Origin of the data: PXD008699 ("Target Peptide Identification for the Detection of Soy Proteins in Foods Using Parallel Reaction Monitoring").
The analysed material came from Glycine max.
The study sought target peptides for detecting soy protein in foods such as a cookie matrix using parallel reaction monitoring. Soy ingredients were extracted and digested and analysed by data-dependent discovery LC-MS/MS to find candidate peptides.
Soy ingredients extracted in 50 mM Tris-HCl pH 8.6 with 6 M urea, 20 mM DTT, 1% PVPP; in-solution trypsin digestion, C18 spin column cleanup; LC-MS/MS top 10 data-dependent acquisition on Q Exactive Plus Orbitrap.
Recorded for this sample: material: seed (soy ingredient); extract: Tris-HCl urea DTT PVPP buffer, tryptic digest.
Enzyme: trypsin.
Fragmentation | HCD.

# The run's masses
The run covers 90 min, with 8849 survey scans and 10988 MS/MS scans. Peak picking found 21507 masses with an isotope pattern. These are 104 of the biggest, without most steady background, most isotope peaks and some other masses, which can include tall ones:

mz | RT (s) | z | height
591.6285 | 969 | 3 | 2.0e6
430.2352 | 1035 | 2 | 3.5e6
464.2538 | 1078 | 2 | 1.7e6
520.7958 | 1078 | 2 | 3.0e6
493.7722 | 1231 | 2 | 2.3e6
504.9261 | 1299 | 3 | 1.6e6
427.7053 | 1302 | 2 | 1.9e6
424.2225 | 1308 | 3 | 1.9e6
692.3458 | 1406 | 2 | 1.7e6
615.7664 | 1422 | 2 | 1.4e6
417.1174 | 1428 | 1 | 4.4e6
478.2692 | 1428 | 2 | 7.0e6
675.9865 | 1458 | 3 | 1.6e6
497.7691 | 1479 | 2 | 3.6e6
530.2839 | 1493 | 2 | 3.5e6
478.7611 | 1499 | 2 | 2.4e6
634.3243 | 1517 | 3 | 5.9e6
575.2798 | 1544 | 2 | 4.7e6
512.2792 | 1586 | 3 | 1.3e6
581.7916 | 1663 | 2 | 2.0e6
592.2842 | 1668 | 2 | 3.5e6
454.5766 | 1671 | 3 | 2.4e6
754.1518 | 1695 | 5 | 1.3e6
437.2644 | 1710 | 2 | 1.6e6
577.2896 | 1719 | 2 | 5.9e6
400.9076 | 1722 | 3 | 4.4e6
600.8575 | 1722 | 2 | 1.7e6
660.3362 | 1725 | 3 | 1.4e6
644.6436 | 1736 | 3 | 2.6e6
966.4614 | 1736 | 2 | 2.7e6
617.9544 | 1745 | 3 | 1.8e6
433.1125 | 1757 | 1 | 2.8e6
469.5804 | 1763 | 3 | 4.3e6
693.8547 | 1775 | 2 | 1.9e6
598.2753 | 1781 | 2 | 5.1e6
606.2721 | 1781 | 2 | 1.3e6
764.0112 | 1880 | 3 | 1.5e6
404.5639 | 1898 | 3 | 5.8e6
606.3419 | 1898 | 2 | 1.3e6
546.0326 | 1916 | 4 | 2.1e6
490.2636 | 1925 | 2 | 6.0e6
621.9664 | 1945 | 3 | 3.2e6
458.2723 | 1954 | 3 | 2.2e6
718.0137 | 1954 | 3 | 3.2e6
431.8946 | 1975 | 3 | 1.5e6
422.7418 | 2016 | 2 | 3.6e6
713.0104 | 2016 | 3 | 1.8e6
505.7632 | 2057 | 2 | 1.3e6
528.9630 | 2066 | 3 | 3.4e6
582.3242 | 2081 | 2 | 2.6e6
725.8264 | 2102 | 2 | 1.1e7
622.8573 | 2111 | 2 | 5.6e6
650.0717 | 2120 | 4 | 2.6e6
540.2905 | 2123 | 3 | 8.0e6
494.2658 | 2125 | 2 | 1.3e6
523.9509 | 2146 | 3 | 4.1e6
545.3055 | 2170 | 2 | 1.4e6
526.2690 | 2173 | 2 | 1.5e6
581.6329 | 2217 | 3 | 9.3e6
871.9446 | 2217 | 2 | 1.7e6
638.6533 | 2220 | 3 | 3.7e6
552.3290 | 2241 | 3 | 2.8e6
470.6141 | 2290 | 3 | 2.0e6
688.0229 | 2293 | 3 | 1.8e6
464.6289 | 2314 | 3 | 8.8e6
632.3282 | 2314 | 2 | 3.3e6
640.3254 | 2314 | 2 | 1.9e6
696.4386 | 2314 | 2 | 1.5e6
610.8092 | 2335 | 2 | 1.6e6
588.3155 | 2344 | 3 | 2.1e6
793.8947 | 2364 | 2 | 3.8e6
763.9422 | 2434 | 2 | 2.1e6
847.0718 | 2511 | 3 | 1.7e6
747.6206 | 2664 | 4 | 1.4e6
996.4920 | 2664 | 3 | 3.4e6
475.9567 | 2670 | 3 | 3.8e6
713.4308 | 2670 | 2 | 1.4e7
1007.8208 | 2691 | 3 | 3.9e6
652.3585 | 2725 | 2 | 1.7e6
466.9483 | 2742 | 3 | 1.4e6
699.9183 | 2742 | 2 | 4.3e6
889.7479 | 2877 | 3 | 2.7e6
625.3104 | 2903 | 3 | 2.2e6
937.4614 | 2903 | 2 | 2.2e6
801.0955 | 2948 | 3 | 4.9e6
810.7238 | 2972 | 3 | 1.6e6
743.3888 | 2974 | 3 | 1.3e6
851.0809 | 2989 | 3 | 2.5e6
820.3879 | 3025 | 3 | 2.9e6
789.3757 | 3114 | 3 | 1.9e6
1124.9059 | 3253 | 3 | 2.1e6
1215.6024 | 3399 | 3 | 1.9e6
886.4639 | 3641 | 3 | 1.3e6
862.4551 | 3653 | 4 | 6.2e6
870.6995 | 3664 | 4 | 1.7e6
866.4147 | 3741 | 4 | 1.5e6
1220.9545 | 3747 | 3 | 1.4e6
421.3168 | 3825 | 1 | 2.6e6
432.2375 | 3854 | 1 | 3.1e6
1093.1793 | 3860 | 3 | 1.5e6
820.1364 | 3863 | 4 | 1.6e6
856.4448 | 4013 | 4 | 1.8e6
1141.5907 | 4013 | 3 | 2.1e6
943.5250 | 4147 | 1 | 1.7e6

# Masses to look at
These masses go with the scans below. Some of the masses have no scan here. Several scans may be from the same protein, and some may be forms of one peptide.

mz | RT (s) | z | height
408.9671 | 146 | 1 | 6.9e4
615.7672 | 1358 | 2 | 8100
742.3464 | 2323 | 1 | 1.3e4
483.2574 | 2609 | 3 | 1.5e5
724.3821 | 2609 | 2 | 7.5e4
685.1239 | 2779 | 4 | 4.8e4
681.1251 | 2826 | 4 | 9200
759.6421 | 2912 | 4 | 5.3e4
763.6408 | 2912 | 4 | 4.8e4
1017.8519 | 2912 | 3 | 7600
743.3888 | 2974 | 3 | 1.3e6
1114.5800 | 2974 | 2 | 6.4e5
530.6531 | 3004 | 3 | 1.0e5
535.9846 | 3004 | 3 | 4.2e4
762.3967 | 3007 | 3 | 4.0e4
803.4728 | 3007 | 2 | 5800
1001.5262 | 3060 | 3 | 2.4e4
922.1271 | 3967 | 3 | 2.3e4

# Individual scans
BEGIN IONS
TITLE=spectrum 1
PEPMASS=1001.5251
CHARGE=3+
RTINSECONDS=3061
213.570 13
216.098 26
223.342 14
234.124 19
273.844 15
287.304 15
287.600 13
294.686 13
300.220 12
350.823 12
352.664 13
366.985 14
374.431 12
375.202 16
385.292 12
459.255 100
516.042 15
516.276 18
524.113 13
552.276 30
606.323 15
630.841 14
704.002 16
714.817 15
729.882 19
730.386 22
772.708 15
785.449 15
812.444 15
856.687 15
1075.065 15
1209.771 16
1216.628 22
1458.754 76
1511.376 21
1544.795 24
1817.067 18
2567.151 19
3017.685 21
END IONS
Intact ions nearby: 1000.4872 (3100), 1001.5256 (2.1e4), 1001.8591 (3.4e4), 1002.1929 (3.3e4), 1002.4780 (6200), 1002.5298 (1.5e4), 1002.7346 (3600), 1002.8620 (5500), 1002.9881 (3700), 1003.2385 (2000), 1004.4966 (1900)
Fragment annotation:
y5 459.255
y6 +F 606.323
y14 1458.754
y14++ 729.882
b3 +NFL 375.202
b10++ 552.276
b11 +I 1216.628
b14 +SQI 1544.795
a2 234.124
internal SQ 216.098
y14++ isotope 730.386
Peptide matches:
1. NFLAGSK(+57.02)DNVISQIPSQVQELAFPGSAK | very weak, 30%
2. other | moderate, 70%

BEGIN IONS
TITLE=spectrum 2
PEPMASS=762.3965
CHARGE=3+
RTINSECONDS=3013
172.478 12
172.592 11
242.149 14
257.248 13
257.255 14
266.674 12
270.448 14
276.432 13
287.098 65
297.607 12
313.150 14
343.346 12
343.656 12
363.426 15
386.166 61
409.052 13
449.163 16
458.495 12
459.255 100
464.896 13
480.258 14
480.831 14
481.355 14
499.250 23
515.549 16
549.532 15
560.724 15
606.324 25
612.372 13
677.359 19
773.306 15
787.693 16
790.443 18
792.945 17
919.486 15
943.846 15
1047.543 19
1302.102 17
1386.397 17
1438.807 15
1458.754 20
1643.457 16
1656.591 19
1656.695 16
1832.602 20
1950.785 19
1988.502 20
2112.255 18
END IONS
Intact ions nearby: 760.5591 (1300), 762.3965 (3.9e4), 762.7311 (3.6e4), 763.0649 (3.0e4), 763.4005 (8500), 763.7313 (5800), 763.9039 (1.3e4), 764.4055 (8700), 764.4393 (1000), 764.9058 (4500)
Fragment annotation:
y5 459.255
y6 +F 606.324
y7 +A 677.359
y8 +L 790.443
y9 +E 919.486
y10 +Q 1047.543
y14 1458.754
b2 +(+57.02)-DN 287.098
b3 +V 386.166
b4 +I 499.250
internal PSQ 313.150
Peptide matches:
1. (+57.02)-DNVISQIPSQVQELAFPGSAK | moderate, 75%
2. other | very weak, 25%

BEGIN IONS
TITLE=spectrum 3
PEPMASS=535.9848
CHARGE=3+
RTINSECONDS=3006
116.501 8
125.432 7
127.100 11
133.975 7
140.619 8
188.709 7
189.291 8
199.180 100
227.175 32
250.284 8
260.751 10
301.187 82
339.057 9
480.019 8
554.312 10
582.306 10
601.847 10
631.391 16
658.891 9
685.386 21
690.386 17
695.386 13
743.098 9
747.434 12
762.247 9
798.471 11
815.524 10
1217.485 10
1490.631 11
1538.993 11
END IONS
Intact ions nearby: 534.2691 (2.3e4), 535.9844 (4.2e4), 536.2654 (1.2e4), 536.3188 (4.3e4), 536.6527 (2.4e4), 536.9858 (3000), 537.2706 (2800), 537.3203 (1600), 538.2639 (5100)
Fragment annotation:
y3 +PGK 301.187
y7 685.386
y8 +I 798.471
y13++ 690.386
b2 +LL 227.175
a2 199.180
Peptide matches:
1. LLLAM(+15.99)LHIPVSTPGK | strong, 90%

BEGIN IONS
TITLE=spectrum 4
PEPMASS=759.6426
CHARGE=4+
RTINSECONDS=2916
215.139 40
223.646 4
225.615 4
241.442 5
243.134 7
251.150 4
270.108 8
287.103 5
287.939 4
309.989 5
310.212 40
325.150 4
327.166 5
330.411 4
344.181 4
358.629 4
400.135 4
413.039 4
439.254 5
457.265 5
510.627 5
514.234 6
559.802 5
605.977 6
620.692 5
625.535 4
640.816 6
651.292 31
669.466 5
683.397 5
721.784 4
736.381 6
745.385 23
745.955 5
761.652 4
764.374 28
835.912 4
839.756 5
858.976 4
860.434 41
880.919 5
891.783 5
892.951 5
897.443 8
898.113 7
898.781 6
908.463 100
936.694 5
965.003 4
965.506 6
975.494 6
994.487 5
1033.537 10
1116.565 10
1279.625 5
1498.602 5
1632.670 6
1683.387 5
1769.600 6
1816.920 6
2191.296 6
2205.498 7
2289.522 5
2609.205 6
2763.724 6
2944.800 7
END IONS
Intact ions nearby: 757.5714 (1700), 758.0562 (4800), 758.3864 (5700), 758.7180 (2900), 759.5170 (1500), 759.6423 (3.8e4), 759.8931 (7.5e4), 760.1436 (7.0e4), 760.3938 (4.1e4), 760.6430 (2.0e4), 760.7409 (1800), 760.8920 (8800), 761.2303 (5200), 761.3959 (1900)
Fragment annotation:
y9 1116.565
y10 +Y 1279.625
y12++ +PL 745.385
y16++ 908.463
y16+++ 605.977
y17++ +I 965.003
y18++ +H 1033.537
y23+++ 860.434
b2 +IT 215.139
b4 +LE 457.265
y12-H2O++ 736.381
b3-H2O 310.212
b4-H2O 439.254
internal LE 243.134
internal IH 251.150
internal PGD 270.108
internal PAGT 327.166
internal TLE 344.181
internal PGDMI 514.234
internal PGDMIH 651.292
y17++ isotope 965.506
Peptide matches:
1. ITLEPGDMIHIPAGTPLYIVNRDENEK | strong, 90%

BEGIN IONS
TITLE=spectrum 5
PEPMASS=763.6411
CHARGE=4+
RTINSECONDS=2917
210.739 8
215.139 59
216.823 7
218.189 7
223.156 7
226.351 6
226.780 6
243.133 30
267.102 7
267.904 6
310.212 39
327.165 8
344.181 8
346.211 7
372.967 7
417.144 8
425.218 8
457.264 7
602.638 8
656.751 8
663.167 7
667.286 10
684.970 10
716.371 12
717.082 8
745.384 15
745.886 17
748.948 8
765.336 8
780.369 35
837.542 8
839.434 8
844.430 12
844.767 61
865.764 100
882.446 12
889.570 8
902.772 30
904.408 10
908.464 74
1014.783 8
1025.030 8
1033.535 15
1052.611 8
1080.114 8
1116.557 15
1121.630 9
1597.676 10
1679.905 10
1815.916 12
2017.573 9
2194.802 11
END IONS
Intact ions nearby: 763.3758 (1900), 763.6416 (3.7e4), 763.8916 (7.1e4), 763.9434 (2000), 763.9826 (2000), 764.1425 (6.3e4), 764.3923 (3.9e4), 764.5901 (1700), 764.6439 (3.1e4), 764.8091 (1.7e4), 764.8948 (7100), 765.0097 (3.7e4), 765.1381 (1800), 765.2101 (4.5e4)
Against scan 4, this peptide measures about 15.99 Da heavier. The peaks in common include scan 4's b2, b4, y9, y12++, y16++ and y18++. Moved by the same mass, divided by the ion's charge: scan 4's y23+++ to 865.764.
Fragment annotation:
y7 904.408
y9 +IV 1116.557
y12++ +PLY 745.384
y16 1815.916
y16++ 908.464
y18++ +HI 1033.535
y23+++ 865.764
b2 +IT 215.139
b4 +LE 457.264
b19++ 1025.030
b3-H2O 310.212
internal LE 243.133
internal PAGT 327.165
internal TLE 344.181
internal PGDM(+15.99) 417.144
internal PGDM(+15.99)IH 667.286
y12++ isotope 745.886
Peptide matches:
1. ITLEPGDM(+15.99)IHIPAGTPLYIVNRDENEK | strong, 85%
2. other | very weak, 15%

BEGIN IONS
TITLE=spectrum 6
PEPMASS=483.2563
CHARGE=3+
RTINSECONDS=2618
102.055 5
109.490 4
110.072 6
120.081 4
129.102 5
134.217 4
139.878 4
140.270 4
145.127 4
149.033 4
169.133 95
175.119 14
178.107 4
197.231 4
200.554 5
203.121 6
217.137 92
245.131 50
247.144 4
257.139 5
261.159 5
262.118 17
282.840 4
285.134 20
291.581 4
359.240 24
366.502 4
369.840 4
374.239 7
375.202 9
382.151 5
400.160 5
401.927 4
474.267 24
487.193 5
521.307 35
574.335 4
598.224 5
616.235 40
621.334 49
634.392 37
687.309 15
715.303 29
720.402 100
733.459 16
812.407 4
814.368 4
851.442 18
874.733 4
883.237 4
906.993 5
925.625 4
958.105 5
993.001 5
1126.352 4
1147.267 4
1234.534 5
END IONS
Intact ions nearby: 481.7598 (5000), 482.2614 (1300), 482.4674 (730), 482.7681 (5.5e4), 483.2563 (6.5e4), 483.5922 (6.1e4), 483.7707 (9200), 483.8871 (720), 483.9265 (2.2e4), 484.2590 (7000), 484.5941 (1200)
Fragment annotation:
y3 +NIK 374.239
y4 +F 521.307
y4++ 261.159
y5 +L 634.392
y6 +V 733.459
b2 +HF 285.134
b3 +D 400.160
b4 +S 487.193
b5 +E 616.235
b6 +V 715.303
b7 +V 814.368
y1-H2O 129.102
b3-H2O 382.151
b5-H2O 598.224
a2 257.139
a6 687.309
internal LFN 375.202
internal VLFN 474.267
imm E 102.055
imm H 110.072
imm F 120.081
Peptide matches:
1. HFDSEVVLFNIK | very strong, 99%

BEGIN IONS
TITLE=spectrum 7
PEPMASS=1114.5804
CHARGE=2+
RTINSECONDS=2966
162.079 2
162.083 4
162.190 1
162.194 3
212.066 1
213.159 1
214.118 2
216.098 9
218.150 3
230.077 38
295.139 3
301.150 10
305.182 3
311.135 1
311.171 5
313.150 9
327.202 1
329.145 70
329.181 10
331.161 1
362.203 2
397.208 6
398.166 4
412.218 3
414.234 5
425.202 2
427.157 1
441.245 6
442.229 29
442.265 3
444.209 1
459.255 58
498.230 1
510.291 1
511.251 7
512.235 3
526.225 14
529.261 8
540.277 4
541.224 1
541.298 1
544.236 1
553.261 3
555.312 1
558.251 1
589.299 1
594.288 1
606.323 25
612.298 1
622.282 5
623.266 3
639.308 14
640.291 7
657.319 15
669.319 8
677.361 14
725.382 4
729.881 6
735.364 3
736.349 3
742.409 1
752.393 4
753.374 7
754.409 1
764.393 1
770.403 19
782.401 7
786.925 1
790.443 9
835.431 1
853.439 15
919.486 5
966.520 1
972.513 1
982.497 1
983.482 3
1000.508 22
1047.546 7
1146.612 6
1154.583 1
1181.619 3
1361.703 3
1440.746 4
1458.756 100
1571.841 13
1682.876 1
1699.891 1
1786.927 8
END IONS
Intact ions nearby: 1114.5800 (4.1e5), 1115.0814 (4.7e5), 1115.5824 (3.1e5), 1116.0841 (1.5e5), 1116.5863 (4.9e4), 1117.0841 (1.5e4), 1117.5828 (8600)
Fragment annotation:
y2 +AK 218.150
y3 +S 305.182
y4 +G 362.203
y5 +P 459.255
y6 +F 606.323
y7 +A 677.361
y8 +L 790.443
y9 +E 919.486
y10 +Q 1047.546
y11 +V 1146.612
y13 +SQ 1361.703
y14 +P 1458.756
y14++ 729.881
y15 +I 1571.841
y16 +Q 1699.891
y17 +S 1786.927
b2 +DN 230.077
b3 +V 329.145
b4 +I 442.229
b5 +S 529.261
b6 +Q 657.319
b7 +I 770.403
b11 1181.619
y5-H2O 441.245
y6-NH3 589.299
y14-H2O 1440.746
y16-NH3 1682.876
b2-H2O 212.066
b3-H2O 311.135
b4-NH3 425.202
b5-H2O 511.251
b5-NH3 512.235
b6-H2O 639.308
b6-NH3 640.291
b7-H2O 752.393
b7-NH3 753.374
a3 301.150
a4 414.234
a7 742.409
internal VI 213.159
internal NV 214.118
internal SQ 216.098
internal PSQ-H2O 295.139
internal ISQ-H2O 311.171
internal PSQ 313.150
internal NVI 327.202
internal ISQ 329.181
internal PSQV 412.218
internal ISQI 442.265
internal PSQVQ 540.277
internal PSQVQE 669.319
Peptide matches:
1. DNVISQIPSQVQELAFPGSAK | very strong, 99%

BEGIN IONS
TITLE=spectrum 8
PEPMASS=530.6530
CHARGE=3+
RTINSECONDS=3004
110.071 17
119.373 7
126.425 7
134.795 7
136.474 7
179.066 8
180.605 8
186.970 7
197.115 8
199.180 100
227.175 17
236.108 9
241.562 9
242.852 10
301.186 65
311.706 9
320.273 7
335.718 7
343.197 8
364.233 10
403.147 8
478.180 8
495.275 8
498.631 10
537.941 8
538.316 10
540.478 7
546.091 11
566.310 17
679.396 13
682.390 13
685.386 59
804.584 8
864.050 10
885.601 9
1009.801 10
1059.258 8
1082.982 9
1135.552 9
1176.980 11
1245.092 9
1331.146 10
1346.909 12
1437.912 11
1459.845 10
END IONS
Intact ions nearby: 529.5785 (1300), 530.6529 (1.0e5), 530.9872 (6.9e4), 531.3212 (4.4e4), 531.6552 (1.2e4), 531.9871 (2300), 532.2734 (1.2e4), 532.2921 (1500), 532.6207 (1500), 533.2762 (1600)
Against scan 3, the neutral mass is about 16.00 Da lighter. Recurring here: that scan's b2, y3 and y7. Shifted by that mass, divided by the ion's charge: that scan's y13++ to 682.390.
Fragment annotation:
y3 +PGK 301.186
y7 685.386
y7++ 343.197
y13++ 682.390
b2 +LL 227.175
a2 199.180
internal LHI 364.233
internal MLHI 495.275
imm H 110.071
Peptide matches:
1. LLLAMLHIPVSTPGK | weak, 60%
2. other | weak, 40%

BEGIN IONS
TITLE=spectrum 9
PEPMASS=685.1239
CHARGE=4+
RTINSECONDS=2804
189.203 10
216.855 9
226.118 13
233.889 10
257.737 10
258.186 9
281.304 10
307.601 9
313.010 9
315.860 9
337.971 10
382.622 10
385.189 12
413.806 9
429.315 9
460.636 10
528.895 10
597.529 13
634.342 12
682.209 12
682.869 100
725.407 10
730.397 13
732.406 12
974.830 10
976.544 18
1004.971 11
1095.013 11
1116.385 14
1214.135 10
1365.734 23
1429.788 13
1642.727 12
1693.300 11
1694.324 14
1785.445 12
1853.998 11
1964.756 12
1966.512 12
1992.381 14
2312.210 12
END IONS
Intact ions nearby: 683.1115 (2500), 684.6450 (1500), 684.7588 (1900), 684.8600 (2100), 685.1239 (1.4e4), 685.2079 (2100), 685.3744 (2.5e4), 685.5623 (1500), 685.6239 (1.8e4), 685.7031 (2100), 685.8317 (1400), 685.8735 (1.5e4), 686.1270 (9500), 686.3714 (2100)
Fragment annotation:
y9 976.544
y12++ +PGH 634.342
y13++ +P 682.869
y14++ +V 732.406
Peptide matches:
1. ISADLKPGM(+15.99)VFVVPPGHPFVTIASNK | weak, 60%
2. other | weak, 40%

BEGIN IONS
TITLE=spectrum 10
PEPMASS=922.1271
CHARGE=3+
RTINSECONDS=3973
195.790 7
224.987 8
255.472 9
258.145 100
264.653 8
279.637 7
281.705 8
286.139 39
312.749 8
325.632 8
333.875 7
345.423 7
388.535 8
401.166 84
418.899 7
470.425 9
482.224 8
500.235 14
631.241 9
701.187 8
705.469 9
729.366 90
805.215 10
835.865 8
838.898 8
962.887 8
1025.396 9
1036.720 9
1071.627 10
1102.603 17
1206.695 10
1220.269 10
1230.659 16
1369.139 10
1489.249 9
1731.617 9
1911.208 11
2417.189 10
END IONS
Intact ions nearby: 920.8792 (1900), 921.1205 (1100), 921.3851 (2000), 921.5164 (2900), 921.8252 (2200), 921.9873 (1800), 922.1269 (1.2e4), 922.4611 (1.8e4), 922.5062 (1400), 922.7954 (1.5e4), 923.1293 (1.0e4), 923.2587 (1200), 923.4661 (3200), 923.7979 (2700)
Fragment annotation:
y6 729.366
y9 +LFL 1102.603
y11 +GA 1230.659
b2 +(+57.02)-DL 286.139
b3 +D 401.166
b4 +V 500.235
b21 2417.189
b4-H2O 482.224
a2 258.145
Peptide matches:
1. (+57.02)-DLDVFLSVVDMNEGALFLPHFNSK | very weak, 35%
2. other | moderate, 65%

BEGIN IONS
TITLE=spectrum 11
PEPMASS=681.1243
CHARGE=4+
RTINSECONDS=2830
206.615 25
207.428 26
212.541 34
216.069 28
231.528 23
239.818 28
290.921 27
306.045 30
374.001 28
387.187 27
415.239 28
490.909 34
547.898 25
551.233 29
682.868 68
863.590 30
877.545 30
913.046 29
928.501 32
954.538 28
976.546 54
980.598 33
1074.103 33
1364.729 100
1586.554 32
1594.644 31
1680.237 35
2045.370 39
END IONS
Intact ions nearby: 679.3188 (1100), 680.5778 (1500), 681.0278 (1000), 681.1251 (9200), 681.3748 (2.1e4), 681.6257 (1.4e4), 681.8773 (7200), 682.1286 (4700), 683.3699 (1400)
Fragment annotation:
y9 976.546
y13 1364.729
y13++ 682.868
b4 387.187
Peptide matches:
1. ISADLKPGMVFVVPPGHPFVTIASNK | weak, 60%
2. other | weak, 40%

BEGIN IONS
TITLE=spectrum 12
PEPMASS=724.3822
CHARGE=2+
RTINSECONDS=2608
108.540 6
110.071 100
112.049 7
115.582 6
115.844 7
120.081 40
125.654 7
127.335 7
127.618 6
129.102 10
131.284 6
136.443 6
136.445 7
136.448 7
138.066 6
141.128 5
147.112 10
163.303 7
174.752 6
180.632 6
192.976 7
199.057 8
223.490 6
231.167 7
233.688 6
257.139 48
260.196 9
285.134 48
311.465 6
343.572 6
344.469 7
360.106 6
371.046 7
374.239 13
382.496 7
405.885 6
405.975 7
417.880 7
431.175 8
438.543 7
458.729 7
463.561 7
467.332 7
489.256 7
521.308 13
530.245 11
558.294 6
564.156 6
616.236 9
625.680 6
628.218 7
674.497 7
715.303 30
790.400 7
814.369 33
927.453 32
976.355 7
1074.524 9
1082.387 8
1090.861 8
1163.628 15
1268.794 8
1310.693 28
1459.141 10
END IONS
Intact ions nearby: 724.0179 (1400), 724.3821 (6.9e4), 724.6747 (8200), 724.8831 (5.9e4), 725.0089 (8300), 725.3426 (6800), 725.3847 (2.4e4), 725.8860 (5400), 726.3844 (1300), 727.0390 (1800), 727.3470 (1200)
The same neutral mass as scan 6, at another charge and at about the same time. The peaks in common include scan 6's b2, b5, b6, b7, y3 and y4.
Fragment annotation:
y1 +K 147.112
y2 +I 260.196
y3 +N 374.239
y4 +F 521.308
y10 1163.628
y11 +F 1310.693
b2 +HF 285.134
b5 +DSE 616.236
b6 +V 715.303
b7 +V 814.369
b8 +L 927.453
b9 +F 1074.524
y1-H2O 129.102
a2 257.139
internal DSEV 431.175
imm H 110.071
imm F 120.081
Peptide matches:
1. HFDSEVVLFNIK | very strong, 99%

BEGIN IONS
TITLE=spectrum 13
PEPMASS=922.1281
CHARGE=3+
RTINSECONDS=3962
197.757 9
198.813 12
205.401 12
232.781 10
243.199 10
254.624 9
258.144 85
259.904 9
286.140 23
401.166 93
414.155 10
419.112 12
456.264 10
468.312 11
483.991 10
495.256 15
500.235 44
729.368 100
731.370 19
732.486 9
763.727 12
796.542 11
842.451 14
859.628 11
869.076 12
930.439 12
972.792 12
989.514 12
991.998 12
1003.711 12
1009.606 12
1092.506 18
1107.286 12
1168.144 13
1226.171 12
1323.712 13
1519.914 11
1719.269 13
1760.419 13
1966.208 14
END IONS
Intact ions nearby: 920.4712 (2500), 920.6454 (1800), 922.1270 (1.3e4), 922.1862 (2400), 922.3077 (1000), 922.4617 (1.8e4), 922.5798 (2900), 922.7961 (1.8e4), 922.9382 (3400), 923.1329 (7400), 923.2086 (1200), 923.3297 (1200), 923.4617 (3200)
Fragment annotation:
y4 495.256
y6 +PH 729.368
y7 +L 842.451
y8 +F 989.514
b2 +(+57.02)-DL 286.140
b3 +D 401.166
b4 +V 500.235
a2 258.144
Peptide matches:
1. (+57.02)-DLDVFLSVVDMNEGALFLPHFNSK | very weak, 35%
2. other | moderate, 65%

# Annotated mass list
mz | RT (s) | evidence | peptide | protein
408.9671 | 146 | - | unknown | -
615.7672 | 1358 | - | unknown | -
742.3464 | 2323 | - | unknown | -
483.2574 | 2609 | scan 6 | HFDSEVVLFNIK | Cupin type-1 domain-containing protein (I1JF86)
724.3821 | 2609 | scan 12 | HFDSEVVLFNIK | Cupin type-1 domain-containing protein (I1JF86)
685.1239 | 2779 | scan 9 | ISADLKPGM(+15.99)VFVVPPGHPFVTIASNK (uncertain) | Cupin type-1 domain-containing protein (I1JF86), if the peptide is right
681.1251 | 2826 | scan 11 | ISADLKPGMVFVVPPGHPFVTIASNK (uncertain) | Cupin type-1 domain-containing protein (I1JF86), if the peptide is right
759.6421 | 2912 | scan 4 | ITLEPGDMIHIPAGTPLYIVNRDENEK | Cupin type-1 domain-containing protein (I1JF86)
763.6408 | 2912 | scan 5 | ITLEPGDM(+15.99)IHIPAGTPLYIVNRDENEK | Cupin type-1 domain-containing protein (I1JF86)
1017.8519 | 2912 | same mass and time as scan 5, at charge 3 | ITLEPGDM(+15.99)IHIPAGTPLYIVNRDENEK | Cupin type-1 domain-containing protein (I1JF86)
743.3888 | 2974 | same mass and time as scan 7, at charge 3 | DNVISQIPSQVQELAFPGSAK | CG-1
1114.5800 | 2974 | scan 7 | DNVISQIPSQVQELAFPGSAK | CG-1
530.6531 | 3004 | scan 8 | LLLAMLHIPVSTPGK (uncertain) | Cupin type-1 domain-containing protein (I1JF86), if the peptide is right
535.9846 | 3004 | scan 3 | LLLAM(+15.99)LHIPVSTPGK | Cupin type-1 domain-containing protein (I1JF86)
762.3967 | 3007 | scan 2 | (+57.02)-DNVISQIPSQVQELAFPGSAK (uncertain) | CG-1, if the peptide is right
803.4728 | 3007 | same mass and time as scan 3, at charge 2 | LLLAM(+15.99)LHIPVSTPGK | Cupin type-1 domain-containing protein (I1JF86)
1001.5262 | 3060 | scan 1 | NFLAGSK(+57.02)DNVISQIPSQVQELAFPGSAK (only a guess) | CG-1, if the peptide is right
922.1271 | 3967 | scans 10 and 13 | (+57.02)-DLDVFLSVVDMNEGALFLPHFNSK (only a guess) | CG-1, if the peptide is right

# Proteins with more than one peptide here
- Scans 3, 4, 5, 6 and 12: 3 peptides of Cupin type-1 domain-containing protein (GLYMA_02G145700, I1JF86). These scans cover residues 171-182 and 198-239 of its 506 residues. Scans 8, 9 and 11 may belong here too.